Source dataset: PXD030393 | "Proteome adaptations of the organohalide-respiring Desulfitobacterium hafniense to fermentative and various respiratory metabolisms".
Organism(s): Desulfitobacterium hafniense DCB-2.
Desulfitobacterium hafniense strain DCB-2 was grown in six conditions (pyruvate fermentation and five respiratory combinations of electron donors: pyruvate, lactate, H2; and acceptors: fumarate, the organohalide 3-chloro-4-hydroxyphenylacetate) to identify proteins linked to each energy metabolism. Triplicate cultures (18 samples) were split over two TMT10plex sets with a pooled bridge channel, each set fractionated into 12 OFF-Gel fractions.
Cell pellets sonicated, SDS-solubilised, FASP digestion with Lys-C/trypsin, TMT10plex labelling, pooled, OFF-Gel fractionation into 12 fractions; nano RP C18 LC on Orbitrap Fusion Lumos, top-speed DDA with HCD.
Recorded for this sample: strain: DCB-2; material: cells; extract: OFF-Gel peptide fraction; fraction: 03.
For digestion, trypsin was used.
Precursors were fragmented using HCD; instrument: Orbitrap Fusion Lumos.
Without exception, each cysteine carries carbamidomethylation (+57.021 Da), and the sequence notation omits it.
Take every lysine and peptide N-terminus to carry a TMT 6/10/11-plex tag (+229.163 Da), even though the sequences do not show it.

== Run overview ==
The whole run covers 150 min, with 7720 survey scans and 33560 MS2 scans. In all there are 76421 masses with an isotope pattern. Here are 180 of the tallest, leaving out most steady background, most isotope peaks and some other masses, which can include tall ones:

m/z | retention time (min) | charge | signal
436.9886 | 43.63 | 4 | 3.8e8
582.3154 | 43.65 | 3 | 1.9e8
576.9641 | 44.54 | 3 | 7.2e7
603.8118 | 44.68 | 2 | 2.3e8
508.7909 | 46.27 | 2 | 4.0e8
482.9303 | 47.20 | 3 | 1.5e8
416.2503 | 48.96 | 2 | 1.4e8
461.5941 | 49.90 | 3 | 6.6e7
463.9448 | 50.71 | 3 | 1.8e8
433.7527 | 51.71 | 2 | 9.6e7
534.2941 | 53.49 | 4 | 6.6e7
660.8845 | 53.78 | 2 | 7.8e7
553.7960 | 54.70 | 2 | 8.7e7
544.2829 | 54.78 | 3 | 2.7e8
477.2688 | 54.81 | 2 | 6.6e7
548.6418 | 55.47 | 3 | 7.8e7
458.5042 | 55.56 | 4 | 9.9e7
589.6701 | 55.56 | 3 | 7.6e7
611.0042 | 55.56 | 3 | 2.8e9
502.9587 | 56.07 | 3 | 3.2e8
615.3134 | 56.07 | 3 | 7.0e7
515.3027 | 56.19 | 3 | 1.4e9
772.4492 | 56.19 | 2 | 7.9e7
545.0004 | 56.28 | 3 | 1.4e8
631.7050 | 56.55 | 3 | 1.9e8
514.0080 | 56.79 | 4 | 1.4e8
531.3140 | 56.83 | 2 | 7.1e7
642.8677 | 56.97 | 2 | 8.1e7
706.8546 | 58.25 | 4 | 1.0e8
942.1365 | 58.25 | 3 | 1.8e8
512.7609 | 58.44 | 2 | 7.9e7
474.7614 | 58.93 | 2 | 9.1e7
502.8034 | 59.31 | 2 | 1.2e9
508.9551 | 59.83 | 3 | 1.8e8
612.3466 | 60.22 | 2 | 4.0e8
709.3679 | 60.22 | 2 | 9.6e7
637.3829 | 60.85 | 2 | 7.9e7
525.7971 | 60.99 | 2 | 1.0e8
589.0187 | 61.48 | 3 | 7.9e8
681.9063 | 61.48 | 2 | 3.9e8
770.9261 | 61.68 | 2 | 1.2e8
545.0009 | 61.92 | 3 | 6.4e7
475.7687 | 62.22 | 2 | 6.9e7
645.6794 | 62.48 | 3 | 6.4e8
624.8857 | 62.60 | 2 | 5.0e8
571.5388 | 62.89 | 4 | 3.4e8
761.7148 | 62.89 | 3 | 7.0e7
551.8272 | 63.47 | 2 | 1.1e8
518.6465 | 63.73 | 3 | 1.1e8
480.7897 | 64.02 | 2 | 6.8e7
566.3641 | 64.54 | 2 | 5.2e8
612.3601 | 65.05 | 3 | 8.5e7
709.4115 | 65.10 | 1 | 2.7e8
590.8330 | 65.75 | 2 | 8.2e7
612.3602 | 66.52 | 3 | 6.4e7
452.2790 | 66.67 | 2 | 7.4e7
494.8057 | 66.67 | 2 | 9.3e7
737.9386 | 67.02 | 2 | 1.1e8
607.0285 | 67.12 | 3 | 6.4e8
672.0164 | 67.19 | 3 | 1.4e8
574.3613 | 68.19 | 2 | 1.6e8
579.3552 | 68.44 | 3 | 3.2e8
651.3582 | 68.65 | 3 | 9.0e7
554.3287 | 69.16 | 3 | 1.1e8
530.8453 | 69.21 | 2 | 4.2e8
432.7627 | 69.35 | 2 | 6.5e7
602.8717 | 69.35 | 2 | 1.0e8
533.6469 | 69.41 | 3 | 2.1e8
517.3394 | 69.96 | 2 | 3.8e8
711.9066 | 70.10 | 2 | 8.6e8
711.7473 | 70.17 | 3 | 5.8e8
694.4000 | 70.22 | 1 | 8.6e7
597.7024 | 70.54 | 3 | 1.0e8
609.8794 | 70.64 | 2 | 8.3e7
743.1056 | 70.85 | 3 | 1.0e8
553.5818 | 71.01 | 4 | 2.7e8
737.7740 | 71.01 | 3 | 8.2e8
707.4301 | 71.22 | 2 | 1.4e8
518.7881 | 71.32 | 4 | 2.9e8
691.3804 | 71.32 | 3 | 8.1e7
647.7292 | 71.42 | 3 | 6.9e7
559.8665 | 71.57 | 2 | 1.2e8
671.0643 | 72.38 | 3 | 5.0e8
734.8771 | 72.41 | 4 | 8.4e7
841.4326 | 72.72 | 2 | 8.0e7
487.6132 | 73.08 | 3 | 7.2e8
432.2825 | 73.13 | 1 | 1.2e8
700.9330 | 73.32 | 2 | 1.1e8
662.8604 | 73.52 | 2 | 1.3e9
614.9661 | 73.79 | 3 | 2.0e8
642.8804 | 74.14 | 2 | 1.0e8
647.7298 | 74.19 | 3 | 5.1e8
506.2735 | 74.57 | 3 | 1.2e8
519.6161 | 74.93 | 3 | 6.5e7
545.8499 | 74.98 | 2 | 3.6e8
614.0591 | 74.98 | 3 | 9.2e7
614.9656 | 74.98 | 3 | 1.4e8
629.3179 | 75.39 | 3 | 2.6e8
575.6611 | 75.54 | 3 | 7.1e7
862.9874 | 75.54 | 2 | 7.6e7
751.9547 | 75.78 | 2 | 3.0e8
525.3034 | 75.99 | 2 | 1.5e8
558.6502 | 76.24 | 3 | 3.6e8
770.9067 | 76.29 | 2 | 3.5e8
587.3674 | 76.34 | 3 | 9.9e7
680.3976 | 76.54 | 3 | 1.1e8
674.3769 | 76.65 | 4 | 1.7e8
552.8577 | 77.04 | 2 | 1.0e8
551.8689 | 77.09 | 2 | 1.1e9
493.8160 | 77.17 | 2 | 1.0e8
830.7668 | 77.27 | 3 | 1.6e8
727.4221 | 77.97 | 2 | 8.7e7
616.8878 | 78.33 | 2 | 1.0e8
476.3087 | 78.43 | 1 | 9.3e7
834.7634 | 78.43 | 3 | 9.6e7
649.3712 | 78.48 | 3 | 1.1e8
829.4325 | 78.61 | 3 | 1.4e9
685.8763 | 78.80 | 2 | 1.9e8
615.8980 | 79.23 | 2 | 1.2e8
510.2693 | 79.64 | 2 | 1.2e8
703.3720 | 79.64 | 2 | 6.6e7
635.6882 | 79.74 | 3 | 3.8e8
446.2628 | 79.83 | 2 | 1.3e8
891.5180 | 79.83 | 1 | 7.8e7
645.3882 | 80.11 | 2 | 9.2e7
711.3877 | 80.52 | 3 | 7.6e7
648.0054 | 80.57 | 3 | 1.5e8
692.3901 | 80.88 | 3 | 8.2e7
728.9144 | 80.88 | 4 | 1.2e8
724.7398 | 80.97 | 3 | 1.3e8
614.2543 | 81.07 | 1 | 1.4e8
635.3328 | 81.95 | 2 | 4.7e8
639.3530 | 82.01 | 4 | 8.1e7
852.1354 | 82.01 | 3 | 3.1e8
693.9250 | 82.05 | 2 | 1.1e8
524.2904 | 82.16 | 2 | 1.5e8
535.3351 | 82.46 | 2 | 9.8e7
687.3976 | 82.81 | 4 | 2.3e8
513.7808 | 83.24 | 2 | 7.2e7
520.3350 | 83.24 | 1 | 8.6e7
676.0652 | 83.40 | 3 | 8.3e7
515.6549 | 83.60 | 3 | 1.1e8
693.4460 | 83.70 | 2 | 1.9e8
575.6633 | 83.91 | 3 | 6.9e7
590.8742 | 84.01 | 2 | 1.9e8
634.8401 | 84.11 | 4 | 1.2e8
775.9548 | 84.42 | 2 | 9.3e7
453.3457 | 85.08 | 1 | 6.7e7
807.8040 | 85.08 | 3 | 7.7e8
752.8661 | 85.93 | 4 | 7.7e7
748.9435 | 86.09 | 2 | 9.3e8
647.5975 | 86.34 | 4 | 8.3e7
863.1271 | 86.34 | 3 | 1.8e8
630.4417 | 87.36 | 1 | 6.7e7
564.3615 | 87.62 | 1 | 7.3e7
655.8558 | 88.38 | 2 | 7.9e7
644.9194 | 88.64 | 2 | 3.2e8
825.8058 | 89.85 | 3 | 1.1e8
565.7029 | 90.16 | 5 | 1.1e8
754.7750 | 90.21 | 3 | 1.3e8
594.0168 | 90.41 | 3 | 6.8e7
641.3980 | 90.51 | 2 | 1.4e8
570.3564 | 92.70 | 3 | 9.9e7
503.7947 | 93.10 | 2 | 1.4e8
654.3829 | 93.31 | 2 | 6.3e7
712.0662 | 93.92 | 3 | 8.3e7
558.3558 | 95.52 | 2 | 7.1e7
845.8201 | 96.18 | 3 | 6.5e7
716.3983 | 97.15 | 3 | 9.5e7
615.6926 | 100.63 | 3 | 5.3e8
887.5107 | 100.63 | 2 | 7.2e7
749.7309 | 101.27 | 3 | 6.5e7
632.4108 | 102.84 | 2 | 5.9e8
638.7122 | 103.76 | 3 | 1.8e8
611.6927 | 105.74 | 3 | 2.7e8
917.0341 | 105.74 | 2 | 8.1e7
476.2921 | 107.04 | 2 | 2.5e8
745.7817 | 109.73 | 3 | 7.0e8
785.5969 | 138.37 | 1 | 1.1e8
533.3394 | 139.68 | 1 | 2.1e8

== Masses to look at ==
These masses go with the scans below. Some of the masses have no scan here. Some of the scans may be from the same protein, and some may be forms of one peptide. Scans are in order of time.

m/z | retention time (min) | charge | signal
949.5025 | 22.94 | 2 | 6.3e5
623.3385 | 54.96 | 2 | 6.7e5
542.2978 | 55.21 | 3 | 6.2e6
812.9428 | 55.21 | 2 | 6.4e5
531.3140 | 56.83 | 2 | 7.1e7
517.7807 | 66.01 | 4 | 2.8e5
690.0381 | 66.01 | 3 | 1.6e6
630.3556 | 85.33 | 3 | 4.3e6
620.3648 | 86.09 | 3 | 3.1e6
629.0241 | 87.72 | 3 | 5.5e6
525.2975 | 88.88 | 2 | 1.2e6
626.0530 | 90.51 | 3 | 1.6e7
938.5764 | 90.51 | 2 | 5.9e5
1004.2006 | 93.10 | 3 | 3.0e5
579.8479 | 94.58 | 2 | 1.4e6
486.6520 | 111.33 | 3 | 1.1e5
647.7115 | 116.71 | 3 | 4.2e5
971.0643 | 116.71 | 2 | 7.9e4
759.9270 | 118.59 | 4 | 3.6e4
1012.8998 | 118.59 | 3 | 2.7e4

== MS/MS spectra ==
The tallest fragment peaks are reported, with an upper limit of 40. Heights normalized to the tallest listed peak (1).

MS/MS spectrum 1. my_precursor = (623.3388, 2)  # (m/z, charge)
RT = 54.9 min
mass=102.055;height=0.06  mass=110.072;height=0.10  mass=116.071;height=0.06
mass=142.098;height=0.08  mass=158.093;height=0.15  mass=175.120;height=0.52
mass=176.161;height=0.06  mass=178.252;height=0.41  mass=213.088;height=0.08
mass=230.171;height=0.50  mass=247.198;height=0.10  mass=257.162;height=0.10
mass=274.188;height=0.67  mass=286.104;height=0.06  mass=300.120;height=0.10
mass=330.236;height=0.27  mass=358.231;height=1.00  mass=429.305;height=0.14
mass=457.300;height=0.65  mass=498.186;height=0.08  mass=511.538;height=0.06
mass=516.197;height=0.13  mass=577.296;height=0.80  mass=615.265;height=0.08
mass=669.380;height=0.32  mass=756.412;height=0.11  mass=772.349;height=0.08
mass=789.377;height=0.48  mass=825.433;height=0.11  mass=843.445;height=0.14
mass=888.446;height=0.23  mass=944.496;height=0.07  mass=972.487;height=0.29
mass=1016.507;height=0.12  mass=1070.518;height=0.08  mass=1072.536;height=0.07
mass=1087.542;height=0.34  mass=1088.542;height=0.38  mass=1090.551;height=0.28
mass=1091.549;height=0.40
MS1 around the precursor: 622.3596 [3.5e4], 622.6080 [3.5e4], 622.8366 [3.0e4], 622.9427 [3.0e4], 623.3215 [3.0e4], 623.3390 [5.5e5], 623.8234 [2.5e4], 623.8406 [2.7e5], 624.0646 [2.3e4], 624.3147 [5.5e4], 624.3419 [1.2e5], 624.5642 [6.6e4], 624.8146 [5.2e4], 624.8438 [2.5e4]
Assignments: 102.055 = E immonium | 158.093 = y1-NH3 | 175.120 = y1 | 213.088 = internal-PD | 230.171 = cleaved tag | 257.162 = y2-NH3 | 274.188 = y2 | 300.120 = internal-PDS | 330.236 = a1 | 358.231 = b1 | 429.305 = a2 | 457.300 = b2 | 516.197 = internal-PDSSE | 577.296 = y5 | 615.265 = internal-PDSSEV | 669.380 = b4 | 756.412 = b5 | 772.349 = y7-NH3 | 789.377 = y7 | 825.433 = b6-H2O | 843.445 = b6 | 888.446 = y8 | 944.496 = a7 | 972.487 = b7
Interpretation: QVPDSSEVR [0.99]
From: Electron transfer flavoprotein small subunit (Dhaf_2776, B8FX81)

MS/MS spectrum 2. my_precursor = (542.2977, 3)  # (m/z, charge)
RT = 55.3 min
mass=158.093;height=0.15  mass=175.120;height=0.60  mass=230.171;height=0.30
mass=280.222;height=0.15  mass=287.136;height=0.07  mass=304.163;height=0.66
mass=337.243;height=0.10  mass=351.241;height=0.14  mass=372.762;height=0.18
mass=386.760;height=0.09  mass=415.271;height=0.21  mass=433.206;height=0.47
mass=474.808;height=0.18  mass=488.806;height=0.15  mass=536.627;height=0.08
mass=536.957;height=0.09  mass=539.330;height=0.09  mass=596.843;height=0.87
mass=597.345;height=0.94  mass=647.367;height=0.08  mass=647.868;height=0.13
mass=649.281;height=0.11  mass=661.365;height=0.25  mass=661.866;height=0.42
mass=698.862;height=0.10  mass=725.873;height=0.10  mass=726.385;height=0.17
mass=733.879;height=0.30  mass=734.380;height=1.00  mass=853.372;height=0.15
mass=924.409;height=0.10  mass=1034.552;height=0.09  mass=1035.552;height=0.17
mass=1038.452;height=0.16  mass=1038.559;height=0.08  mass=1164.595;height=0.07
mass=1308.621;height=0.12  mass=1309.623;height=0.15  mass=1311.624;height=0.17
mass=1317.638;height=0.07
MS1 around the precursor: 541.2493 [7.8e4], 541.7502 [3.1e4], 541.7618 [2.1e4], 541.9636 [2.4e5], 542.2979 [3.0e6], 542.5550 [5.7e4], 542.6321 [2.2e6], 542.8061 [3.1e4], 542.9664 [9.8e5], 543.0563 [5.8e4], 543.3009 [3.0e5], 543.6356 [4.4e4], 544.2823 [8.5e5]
Assignments: 158.093 = y1-NH3 | 175.120 = y1 | 230.171 = cleaved tag | 287.136 = y2-NH3 | 304.163 = y2 | 351.241 = b2^2 | 386.760 = b3^2 | 415.271 = b4^2 | 433.206 = y3 | 488.806 = b5^2 | 536.627 = precursor-NH3^3 | 536.957 = precursor-NH3^3 M+1 | 539.330 = b6^2 | 596.843 = b7^2 | 597.345 = b7^2 M+1 | 649.281 = y5 | 661.365 = b8^2 | 853.372 = y7 | 924.409 = y8 | 1038.452 = y9
Interpretation: KNAGFTDEER [0.99]
From: Exodeoxyribonuclease III Xth (Dhaf_4586, B8FWT9)

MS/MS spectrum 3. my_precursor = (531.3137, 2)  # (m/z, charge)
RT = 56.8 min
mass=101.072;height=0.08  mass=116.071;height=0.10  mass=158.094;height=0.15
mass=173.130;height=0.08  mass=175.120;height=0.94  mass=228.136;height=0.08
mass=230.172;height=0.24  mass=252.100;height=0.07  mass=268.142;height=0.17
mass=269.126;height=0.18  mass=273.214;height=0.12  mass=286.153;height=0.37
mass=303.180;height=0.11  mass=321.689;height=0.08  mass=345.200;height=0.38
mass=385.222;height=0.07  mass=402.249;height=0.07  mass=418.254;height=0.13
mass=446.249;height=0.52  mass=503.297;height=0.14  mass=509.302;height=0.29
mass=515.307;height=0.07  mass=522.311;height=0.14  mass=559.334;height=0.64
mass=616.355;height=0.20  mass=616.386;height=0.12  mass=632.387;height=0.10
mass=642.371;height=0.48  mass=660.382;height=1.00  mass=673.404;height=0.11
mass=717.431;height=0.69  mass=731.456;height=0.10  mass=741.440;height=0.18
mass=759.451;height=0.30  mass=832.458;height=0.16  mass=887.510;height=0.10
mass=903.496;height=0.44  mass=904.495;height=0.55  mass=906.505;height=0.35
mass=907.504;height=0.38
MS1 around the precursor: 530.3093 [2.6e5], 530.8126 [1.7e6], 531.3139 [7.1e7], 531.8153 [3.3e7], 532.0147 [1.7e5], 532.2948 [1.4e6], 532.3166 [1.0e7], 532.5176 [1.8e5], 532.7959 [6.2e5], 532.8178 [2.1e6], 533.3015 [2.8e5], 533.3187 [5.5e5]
Assignments: 101.072 = Q immonium | 158.094 = y1-NH3 | 175.120 = y1 | 228.136 = internal-VQ | 230.172 = cleaved tag | 286.153 = y2-NH3 | 303.180 = y2 | 345.200 = b1 | 385.222 = y3-NH3 | 402.249 = y3 | 418.254 = a2 | 446.249 = b2 | 503.297 = y4 | 522.311 = precursor-H2O^2 | 559.334 = b3 | 616.386 = y5 | 632.387 = a4 | 642.371 = b4-H2O | 660.382 = b4 | 717.431 = y6 | 731.456 = a5 | 741.440 = b5-H2O | 759.451 = b5 | 887.510 = b6
Interpretation: DTITVQR [0.99]
From: Electron transfer flavoprotein small subunit (Dhaf_2776, B8FX81)

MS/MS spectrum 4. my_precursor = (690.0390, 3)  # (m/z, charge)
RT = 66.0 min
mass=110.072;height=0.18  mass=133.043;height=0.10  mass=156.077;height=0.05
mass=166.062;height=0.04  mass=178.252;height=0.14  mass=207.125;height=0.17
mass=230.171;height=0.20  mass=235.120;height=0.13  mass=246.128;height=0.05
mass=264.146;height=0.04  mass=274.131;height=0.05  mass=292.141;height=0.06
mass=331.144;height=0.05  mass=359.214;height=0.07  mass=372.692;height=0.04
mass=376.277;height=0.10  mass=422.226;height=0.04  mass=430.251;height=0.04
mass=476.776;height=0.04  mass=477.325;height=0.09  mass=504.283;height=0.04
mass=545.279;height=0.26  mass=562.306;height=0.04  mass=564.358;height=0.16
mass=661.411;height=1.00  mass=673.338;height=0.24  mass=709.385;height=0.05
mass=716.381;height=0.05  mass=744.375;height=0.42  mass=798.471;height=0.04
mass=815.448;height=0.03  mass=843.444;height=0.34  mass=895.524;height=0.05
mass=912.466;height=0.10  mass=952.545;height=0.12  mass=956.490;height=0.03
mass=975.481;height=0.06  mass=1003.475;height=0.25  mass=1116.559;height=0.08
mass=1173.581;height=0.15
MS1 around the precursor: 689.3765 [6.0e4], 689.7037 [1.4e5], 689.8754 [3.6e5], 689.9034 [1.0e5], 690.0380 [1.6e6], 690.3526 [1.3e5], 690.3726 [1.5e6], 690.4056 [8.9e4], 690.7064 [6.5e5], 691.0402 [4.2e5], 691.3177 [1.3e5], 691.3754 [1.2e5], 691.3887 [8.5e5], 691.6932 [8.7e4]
Assignments: 110.072 = H immonium | 133.043 = C(cam) immonium | 207.125 = internal-PH-CO | 230.171 = cleaved tag | 235.120 = internal-PH | 292.141 = internal-GPH | 331.144 = internal-AVC | 359.214 = b1 | 376.277 = y1 | 430.251 = b2 | 476.776 = y7^2 | 477.325 = y2 | 545.279 = b3 | 564.358 = y3 | 661.411 = y4 | 673.338 = b4 | 716.381 = a5 | 744.375 = b5 | 798.471 = y5 | 815.448 = a6 | 843.444 = b6 | 895.524 = y6 | 952.545 = y7 | 975.481 = a7 | 1003.475 = b7 | 1116.559 = b8 | 1173.581 = b9
Interpretation: EADQAVCIGPHPSTK [0.99]
From: Biotin carboxylase (Dhaf_3507, B8FQ64)

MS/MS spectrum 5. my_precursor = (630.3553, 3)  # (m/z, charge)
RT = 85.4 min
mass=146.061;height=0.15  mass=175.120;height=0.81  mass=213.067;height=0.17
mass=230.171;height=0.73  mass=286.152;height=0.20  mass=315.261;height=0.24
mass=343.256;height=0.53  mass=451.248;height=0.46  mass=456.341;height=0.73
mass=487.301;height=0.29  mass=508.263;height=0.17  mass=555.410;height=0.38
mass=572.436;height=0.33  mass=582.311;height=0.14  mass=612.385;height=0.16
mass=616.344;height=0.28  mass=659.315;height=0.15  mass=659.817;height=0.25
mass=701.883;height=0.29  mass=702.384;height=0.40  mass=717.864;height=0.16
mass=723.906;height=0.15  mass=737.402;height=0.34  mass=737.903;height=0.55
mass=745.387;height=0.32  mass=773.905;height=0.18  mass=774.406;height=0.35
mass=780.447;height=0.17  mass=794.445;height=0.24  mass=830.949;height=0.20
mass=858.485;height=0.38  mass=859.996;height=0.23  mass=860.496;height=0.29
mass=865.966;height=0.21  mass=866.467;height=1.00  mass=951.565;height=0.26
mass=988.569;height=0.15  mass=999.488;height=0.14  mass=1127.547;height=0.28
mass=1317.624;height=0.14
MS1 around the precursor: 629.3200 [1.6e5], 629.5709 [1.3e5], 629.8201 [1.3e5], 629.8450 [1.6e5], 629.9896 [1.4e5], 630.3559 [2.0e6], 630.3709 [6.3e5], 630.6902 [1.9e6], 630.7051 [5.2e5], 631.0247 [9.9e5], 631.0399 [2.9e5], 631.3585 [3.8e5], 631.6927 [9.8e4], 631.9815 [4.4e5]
Assignments: 175.120 = y1 | 230.171 = cleaved tag | 286.152 = y2-NH3 | 315.261 = a1 | 343.256 = b1 | 451.248 = y7^2 | 456.341 = b2 | 487.301 = y4 | 555.410 = b3 | 616.344 = y5 | 659.315 = y11-NH3^2 | 701.883 = b10^2 | 702.384 = b10^2 M+1 | 737.402 = b11^2 | 737.903 = b11^2 M+1 | 745.387 = y6 | 773.905 = y13^2 | 988.569 = b7 | 999.488 = y8-NH3 | 1127.547 = y10-NH3 | 1317.624 = y11-NH3
Interpretation: LIVW[Trp->Kynurenin]GADREEAIQR [0.90]
From: Biotin carboxylase (Dhaf_3507, B8FQ64)

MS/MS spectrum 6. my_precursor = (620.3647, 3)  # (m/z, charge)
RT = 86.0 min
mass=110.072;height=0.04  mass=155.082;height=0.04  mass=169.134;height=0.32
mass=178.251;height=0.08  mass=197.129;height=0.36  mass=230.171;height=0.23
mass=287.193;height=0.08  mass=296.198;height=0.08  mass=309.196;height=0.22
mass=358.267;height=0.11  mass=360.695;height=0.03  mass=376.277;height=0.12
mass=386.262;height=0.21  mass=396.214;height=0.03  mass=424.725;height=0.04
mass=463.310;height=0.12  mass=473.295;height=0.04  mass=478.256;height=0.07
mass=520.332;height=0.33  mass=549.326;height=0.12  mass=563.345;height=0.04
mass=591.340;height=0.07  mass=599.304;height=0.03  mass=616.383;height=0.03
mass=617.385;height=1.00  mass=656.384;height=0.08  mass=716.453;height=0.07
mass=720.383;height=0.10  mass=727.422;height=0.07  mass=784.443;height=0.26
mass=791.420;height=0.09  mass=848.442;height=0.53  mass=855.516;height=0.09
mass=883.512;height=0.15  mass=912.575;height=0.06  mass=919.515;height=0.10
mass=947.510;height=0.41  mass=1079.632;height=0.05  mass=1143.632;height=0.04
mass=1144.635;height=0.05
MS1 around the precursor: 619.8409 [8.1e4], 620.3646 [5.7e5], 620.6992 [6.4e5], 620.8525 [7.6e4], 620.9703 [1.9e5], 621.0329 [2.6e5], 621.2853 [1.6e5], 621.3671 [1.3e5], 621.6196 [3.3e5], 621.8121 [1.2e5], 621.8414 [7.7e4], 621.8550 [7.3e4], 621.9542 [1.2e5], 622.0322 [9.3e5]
Assignments: 155.082 = internal-PG | 169.134 = internal-VP-CO | 197.129 = internal-VP | 230.171 = cleaved tag | 296.198 = internal-VPV | 309.196 = y4^2 | 358.267 = y1-H2O | 376.277 = y1 | 463.310 = y2 | 478.256 = b2 | 520.332 = y3 | 563.345 = a3 | 591.340 = b3 | 617.385 = y4 | 656.384 = b4-CH4SO | 716.453 = y5 | 720.383 = b4 | 727.422 = b5-CH4SO | 784.443 = b6-CH4SO | 791.420 = b5 | 848.442 = b6 | 883.512 = b7-CH4SO | 912.575 = y7 | 919.515 = a7 | 947.510 = b7 | 1079.632 = b9-CH4SO | 1143.632 = b9 | 1144.635 = b9 M+1
Interpretation: TM[Oxidation]IEAGVPVVPGSK [0.99]
From: Biotin carboxylase (Dhaf_3507, B8FQ64)

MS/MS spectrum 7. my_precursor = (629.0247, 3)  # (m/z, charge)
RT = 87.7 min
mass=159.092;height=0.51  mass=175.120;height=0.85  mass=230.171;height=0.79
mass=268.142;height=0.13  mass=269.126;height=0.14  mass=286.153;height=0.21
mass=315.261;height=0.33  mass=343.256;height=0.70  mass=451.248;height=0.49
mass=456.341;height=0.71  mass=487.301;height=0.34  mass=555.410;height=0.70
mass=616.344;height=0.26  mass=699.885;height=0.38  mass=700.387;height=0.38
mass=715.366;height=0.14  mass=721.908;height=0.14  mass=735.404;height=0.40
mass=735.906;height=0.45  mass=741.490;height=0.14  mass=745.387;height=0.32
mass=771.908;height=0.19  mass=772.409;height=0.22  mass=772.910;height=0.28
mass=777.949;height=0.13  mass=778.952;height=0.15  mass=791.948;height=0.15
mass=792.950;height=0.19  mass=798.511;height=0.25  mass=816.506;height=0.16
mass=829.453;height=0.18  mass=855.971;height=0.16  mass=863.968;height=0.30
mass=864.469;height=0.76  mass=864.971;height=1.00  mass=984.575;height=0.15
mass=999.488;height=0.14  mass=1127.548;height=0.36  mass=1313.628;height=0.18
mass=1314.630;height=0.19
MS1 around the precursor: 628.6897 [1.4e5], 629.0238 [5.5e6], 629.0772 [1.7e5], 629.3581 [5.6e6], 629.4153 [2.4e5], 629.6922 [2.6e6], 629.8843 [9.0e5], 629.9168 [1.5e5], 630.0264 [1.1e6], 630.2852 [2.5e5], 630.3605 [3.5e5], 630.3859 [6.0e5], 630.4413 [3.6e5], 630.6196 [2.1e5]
Relative to scan 5, this peptide measures about 3.99 Da lighter. Shared peaks include scan 5's b1, b2, b3, y1, y4, y5, y6 and y7^2. Moved by the same mass, divided by the ion's charge: that scan's b7 to 984.575, b10^2 to 699.885, b11^2 to 735.404, y13^2 to 771.908.
Assignments: 159.092 = W immonium | 175.120 = y1 | 230.171 = cleaved tag | 286.153 = y2-NH3 | 315.261 = a1 | 343.256 = b1 | 451.248 = y7^2 | 456.341 = b2 | 487.301 = y4 | 555.410 = b3 | 616.344 = y5 | 699.885 = b10^2 | 700.387 = b10^2 M+1 | 715.366 = y12^2 | 735.404 = b11^2 | 735.906 = b11^2 M+1 | 741.490 = b4 | 745.387 = y6 | 771.908 = y13^2 | 772.409 = y13^2 M+1 | 772.910 = y13^2 M+2 | 791.948 = b12^2 | 798.511 = b5 | 855.971 = b13^2 | 984.575 = b7 | 999.488 = y8-NH3 | 1127.548 = y10-NH3 | 1313.628 = y11-NH3 | 1314.630 = y11-NH3 M+1
Interpretation: LIVWGADREEAIQR [0.99]
From: Biotin carboxylase (Dhaf_3507, B8FQ64)

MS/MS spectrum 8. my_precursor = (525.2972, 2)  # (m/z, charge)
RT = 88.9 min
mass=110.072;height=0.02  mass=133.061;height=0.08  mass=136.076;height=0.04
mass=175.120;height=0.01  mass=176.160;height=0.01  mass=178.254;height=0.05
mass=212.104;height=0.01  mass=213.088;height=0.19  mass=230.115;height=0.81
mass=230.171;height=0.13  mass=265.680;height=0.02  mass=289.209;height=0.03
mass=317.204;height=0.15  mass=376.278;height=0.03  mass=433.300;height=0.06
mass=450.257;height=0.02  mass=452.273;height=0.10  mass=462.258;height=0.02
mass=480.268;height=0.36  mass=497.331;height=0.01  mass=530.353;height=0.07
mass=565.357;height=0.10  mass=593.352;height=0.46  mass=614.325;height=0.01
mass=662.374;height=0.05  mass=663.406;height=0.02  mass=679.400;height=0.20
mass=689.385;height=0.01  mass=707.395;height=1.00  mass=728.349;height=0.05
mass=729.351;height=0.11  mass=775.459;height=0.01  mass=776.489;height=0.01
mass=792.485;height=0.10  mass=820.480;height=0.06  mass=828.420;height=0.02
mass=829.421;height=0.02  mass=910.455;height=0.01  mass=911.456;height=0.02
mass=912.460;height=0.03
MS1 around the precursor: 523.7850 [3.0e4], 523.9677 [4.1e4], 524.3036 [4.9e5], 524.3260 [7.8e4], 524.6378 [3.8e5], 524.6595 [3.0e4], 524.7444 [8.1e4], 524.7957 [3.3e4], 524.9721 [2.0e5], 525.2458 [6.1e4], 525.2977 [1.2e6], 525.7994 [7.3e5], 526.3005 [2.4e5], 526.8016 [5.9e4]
Assignments: 133.061 = y1 | 136.076 = Y immonium | 212.104 = y2-H2O | 213.088 = y2-NH3 | 230.115 = y2 | 230.171 = cleaved tag | 289.209 = a1 | 317.204 = b1 | 452.273 = a2 | 462.258 = b2-H2O | 480.268 = b2 | 565.357 = a3 | 593.352 = b3 | 679.400 = a4 | 689.385 = b4-H2O | 707.395 = b4 | 792.485 = a5 | 820.480 = b5
Interpretation: SYLNIPN [0.99]
From: Biotin carboxylase (Dhaf_3507, B8FQ64)

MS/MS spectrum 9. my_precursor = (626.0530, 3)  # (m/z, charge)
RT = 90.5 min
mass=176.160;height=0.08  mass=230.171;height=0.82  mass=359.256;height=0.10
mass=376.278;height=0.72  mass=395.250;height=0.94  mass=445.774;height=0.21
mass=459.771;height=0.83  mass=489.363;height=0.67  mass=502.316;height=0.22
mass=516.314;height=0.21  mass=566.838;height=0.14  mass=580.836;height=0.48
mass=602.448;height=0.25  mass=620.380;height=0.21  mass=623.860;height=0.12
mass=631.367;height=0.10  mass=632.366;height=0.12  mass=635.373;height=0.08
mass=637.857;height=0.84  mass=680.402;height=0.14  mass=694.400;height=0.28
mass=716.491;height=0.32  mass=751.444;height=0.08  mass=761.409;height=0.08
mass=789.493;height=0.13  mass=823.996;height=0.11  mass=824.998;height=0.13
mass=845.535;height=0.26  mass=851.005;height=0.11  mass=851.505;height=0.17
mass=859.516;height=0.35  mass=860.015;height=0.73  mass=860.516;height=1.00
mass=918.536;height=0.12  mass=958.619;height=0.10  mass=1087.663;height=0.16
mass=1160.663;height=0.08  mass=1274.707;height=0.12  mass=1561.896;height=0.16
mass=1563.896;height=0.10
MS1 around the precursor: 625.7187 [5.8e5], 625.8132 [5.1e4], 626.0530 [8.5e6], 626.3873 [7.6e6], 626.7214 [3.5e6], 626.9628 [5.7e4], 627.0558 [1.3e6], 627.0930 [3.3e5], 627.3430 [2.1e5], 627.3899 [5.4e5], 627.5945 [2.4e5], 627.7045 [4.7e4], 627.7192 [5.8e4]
Assignments: 230.171 = cleaved tag | 376.278 = y1 | 395.250 = b3^2 | 459.771 = b4^2 | 489.363 = y2 | 516.314 = b5^2 | 580.836 = b6^2 | 602.448 = y3 | 620.380 = precursor-NH3^3 | 637.857 = b7^2 | 694.400 = b8^2 | 716.491 = y4 | 789.493 = b3 | 845.535 = y5 | 918.536 = b4 | 958.619 = y6 | 1087.663 = y7 | 1160.663 = b6 | 1274.707 = b7
Interpretation: SKDEIENLLK [0.99]
From: 1-deoxy-D-xylulose-5-phosphate synthase (dxs, B8FQ45)

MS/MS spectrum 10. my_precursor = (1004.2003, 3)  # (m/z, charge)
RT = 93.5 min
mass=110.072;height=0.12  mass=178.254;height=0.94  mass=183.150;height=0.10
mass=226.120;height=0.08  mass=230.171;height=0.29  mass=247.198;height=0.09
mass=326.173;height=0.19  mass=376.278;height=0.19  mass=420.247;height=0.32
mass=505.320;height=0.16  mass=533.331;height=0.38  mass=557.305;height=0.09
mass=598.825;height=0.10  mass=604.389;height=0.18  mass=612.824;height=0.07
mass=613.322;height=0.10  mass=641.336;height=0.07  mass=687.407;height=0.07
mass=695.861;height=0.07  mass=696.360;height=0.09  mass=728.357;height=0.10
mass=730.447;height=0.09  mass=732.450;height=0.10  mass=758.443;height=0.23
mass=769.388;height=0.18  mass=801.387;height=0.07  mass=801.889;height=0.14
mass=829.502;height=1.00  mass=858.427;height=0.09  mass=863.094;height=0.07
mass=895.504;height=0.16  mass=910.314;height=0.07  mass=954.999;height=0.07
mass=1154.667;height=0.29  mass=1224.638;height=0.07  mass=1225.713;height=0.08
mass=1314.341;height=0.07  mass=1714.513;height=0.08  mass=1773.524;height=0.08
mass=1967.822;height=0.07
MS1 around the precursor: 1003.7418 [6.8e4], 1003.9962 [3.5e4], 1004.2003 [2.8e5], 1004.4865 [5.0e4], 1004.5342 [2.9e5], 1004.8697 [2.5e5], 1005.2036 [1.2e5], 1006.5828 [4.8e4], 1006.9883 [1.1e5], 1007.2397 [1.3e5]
Assignments: 110.072 = H immonium | 226.120 = internal-PQ | 230.171 = cleaved tag | 326.173 = internal-PLD | 376.278 = y1 | 420.247 = b1 | 505.320 = y2 | 533.331 = b2 | 604.389 = y3 | 612.824 = b10^2 | 687.407 = b4 | 728.357 = b12-NH3^2 | 730.447 = a5 | 732.450 = y4 | 758.443 = b5 | 801.387 = b13^2 | 829.502 = y5 | 895.504 = b6 | 1154.667 = y8 | 1224.638 = b10 | 1225.713 = y9
Interpretation: W[Trp->Kynurenin]LPGAHGSGQTM[Oxidation]ELAAPLDPQVEK [0.90]
From: LiaI-LiaF-like transmembrane region domain-containing protein (Dhaf_1234, B8G176)

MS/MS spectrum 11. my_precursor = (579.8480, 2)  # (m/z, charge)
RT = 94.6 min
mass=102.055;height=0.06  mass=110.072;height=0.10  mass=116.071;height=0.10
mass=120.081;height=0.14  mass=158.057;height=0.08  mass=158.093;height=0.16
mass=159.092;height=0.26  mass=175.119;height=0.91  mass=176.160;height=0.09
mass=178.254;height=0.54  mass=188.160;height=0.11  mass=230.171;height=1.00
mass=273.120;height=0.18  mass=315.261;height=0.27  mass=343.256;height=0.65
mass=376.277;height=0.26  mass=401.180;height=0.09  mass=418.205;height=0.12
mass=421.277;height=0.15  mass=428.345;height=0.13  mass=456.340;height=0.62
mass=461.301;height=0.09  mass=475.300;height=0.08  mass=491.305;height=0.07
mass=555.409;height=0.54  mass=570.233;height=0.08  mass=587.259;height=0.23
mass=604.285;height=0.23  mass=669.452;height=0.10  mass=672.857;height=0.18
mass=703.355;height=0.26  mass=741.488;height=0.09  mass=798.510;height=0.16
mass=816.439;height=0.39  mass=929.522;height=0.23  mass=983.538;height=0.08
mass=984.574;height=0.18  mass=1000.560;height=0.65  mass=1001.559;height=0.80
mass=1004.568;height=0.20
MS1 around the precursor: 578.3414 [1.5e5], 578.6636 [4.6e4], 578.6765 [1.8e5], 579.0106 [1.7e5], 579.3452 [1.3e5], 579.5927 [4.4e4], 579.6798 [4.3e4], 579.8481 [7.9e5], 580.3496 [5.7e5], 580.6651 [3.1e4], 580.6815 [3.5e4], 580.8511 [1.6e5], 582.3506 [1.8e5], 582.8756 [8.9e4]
Against scan 7, the neutral mass is about 726.37 Da lighter. The peaks in common include that scan's b1, b2, b3, b4, b5, b7 and y1.
Assignments: 158.093 = y1-NH3 | 159.092 = W immonium | 175.119 = y1 | 230.171 = cleaved tag | 273.120 = y2-NH3 | 315.261 = a1 | 343.256 = b1 | 401.180 = y4-NH3 | 418.205 = y4 | 428.345 = a2 | 456.340 = b2 | 555.409 = b3 | 587.259 = y5-NH3 | 604.285 = y5 | 703.355 = y6 | 741.488 = b4 | 798.510 = b5 | 816.439 = y7 | 984.574 = b7
Interpretation: LIVWGADR [0.99]
From: Biotin carboxylase (Dhaf_3507, B8FQ64)

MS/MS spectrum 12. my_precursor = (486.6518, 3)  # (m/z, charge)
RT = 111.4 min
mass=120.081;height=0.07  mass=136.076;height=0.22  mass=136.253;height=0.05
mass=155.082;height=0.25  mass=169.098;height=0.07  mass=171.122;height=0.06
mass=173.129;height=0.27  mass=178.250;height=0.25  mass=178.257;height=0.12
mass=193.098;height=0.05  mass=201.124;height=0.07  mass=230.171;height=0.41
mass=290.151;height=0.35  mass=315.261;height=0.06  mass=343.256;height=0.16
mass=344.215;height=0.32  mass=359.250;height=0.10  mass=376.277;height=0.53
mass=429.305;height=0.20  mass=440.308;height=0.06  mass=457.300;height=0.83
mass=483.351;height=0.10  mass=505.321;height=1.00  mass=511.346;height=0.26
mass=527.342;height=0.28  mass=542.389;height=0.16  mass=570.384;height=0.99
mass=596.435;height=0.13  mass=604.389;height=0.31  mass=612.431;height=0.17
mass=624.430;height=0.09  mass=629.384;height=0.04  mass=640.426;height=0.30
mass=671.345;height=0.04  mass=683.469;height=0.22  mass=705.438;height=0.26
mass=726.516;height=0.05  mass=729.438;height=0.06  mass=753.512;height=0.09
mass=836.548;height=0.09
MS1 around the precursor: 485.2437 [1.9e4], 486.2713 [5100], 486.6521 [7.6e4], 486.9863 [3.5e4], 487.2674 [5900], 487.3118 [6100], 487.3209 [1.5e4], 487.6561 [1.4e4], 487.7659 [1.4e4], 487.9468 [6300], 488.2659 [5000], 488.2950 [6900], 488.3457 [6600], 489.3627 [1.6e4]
Assignments: 173.129 = internal-TV-CO | 201.124 = internal-TV | 230.171 = cleaved tag | 315.261 = a1 | 343.256 = b1 | 344.215 = y4-H2O^2 | 359.250 = y1-NH3 | 376.277 = y1 | 457.300 = y6-H2O^2 | 505.321 = y2 | 527.342 = b3 | 604.389 = y3 | 612.431 = a4 | 640.426 = b4 | 705.438 = y4 | 753.512 = b5 | 836.548 = b6-H2O
Interpretation: LP[Oxidation]ALLTVEK [0.50]
From: Electron transfer flavoprotein small subunit (Dhaf_2776, B8FX81), if the peptide is right

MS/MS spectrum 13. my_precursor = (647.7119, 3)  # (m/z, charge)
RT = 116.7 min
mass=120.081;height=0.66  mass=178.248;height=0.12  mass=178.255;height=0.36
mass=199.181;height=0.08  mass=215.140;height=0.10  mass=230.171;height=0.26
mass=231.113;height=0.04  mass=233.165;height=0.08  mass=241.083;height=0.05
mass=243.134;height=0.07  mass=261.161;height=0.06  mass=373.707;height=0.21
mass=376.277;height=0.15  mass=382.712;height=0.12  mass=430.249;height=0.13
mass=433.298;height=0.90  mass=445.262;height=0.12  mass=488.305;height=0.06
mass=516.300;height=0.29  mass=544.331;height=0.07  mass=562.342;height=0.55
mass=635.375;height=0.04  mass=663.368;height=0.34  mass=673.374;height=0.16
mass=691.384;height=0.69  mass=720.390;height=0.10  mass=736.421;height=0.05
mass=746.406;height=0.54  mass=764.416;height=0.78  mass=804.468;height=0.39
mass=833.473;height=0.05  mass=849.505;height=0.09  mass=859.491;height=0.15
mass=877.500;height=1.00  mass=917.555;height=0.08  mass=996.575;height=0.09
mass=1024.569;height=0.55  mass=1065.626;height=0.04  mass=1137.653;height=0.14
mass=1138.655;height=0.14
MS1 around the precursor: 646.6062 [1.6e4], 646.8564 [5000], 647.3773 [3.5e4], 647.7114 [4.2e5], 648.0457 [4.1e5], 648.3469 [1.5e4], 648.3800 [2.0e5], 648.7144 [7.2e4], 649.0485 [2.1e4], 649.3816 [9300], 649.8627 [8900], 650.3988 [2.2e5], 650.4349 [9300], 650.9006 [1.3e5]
Assignments: 120.081 = F immonium | 215.140 = internal-TL | 230.171 = cleaved tag | 233.165 = internal-LF-CO | 243.134 = internal-IE | 261.161 = internal-LF | 376.277 = y1 | 433.298 = y2 | 445.262 = b2 | 488.305 = a3 | 516.300 = b3 | 544.331 = y3-H2O | 562.342 = y3 | 635.375 = a4 | 663.368 = b4 | 673.374 = y4-H2O | 691.384 = y4 | 736.421 = a5 | 746.406 = b5-H2O | 764.416 = b5 | 804.468 = y5 | 849.505 = a6 | 859.491 = b6-H2O | 877.500 = b6 | 917.555 = y6 | 996.575 = a7 | 1024.569 = b7 | 1137.653 = b8 | 1138.655 = b8 M+1
Interpretation: SQAFTLFLIEEGK [0.99]
From: Dinitrogenase iron-molybdenum cofactor biosynthesis protein (Dhaf_2758, B8FWH1)

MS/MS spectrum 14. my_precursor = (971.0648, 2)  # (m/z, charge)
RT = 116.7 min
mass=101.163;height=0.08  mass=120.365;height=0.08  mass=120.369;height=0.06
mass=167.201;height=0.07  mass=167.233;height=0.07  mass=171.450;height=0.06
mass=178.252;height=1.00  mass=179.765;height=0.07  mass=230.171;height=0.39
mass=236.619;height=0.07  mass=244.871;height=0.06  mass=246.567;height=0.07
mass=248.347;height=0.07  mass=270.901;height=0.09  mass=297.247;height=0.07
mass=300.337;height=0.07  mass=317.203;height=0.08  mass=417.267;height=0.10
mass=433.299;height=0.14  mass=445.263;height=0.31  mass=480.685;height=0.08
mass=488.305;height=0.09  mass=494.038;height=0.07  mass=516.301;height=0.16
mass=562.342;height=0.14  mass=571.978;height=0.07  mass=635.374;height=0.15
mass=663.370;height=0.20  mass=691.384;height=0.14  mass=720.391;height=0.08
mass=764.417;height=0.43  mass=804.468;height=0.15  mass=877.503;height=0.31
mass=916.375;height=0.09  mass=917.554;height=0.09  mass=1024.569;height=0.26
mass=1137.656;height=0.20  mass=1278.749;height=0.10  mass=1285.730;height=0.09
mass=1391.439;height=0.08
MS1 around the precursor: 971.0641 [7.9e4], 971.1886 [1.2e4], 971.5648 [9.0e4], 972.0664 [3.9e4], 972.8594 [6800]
The same neutral mass as scan 13, at another charge and at about the same time. Recurring here: that scan's b6, b7, b8, y2, y3, y4, y5 and y6.
Assignments: 230.171 = cleaved tag | 317.203 = b1 | 417.267 = a2 | 433.299 = y2 | 445.263 = b2 | 488.305 = a3 | 516.301 = b3 | 562.342 = y3 | 635.374 = a4 | 663.370 = b4 | 691.384 = y4 | 764.417 = b5 | 804.468 = y5 | 877.503 = b6 | 917.554 = y6 | 1024.569 = b7 | 1137.656 = b8 | 1278.749 = y9
Interpretation: SQAFTLFLIEEGK [0.99]
From: Dinitrogenase iron-molybdenum cofactor biosynthesis protein (Dhaf_2758, B8FWH1)

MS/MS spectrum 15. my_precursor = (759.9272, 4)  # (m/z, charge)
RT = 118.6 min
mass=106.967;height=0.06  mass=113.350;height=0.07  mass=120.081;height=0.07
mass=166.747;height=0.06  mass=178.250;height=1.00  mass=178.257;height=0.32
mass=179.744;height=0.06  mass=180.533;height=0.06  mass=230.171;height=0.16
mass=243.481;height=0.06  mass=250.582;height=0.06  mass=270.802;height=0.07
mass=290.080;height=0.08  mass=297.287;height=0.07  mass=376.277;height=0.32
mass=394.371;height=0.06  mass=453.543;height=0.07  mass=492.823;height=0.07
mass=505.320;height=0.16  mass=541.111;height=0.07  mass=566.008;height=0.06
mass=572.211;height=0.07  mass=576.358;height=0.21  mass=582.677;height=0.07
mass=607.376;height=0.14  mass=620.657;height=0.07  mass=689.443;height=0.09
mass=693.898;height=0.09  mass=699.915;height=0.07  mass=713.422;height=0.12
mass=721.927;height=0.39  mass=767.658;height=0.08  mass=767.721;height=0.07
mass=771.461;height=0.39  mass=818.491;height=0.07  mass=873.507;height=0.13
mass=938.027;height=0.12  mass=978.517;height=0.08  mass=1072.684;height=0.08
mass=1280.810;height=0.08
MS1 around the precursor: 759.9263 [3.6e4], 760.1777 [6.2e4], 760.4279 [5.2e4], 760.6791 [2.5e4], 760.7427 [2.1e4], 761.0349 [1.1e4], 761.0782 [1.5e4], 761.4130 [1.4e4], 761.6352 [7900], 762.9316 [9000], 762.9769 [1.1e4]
Assignments: 120.081 = F immonium | 230.171 = cleaved tag | 290.080 = internal-CE | 376.277 = y1 | 505.320 = y2 | 576.358 = y3 | 607.376 = b7^2 | 689.443 = y4 | 721.927 = b9^2 | 771.461 = b10^2 | 818.491 = y5 | 873.507 = b12^2 | 938.027 = b13^2 | 978.517 = y6
Interpretation: KPAPPTYTQVFGEALCELAEK [0.99]
From: 1-deoxy-D-xylulose-5-phosphate synthase (dxs, B8FQ45)

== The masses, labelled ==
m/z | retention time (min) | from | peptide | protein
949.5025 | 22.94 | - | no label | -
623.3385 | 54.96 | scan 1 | QVPDSSEVR | Electron transfer flavoprotein small subunit (B8FX81)
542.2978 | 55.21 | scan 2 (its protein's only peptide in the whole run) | KNAGFTDEER | Exodeoxyribonuclease III Xth (B8FWT9) (rests on one peptide)
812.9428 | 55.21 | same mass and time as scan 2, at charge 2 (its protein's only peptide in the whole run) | KNAGFTDEER | Exodeoxyribonuclease III Xth (B8FWT9) (rests on one peptide)
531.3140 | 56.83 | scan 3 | DTITVQR | Electron transfer flavoprotein small subunit (B8FX81)
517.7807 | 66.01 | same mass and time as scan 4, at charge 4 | EADQAVCIGPHPSTK | Biotin carboxylase (B8FQ64)
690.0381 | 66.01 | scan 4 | EADQAVCIGPHPSTK | Biotin carboxylase (B8FQ64)
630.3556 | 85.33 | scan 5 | LIVW[Trp->Kynurenin]GADREEAIQR | Biotin carboxylase (B8FQ64)
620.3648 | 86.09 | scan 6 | TM[Oxidation]IEAGVPVVPGSK | Biotin carboxylase (B8FQ64)
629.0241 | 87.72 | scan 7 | LIVWGADREEAIQR | Biotin carboxylase (B8FQ64)
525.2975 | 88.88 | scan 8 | SYLNIPN | Biotin carboxylase (B8FQ64)
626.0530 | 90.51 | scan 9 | SKDEIENLLK | dxs
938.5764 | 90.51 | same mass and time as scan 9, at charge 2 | SKDEIENLLK | dxs
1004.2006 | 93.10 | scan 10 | W[Trp->Kynurenin]LPGAHGSGQTM[Oxidation]ELAAPLDPQVEK | LiaI-LiaF-like transmembrane region domain-containing protein (B8G176)
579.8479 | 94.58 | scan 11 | LIVWGADR | Biotin carboxylase (B8FQ64)
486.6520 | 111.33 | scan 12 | LP[Oxidation]ALLTVEK (only a guess) | Electron transfer flavoprotein small subunit (B8FX81), if the peptide is right
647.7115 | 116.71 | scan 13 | SQAFTLFLIEEGK | Dinitrogenase iron-molybdenum cofactor biosynthesis protein (B8FWH1)
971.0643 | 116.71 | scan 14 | SQAFTLFLIEEGK | Dinitrogenase iron-molybdenum cofactor biosynthesis protein (B8FWH1)
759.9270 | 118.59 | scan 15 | KPAPPTYTQVFGEALCELAEK | dxs
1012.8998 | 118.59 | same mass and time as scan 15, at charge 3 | KPAPPTYTQVFGEALCELAEK | dxs

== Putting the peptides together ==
- Scans 1 and 3: 2 peptides of Electron transfer flavoprotein small subunit (Dhaf_2776, B8FX81). These scans cover residues 9-17 and 156-162 of its 277 residues. Scan 12 may belong here too.
- Scans 4, 5, 6, 7, 8 and 11: 5 peptides of Biotin carboxylase (Dhaf_3507, B8FQ64). These scans cover residues 44-65, 122-135 and 389-402 of its 448 residues.
- Scans 9 and 15: 2 peptides of 1-deoxy-D-xylulose-5-phosphate synthase (dxs, B8FQ45). These scans cover residues 201-210 and 311-331 of its 631 residues.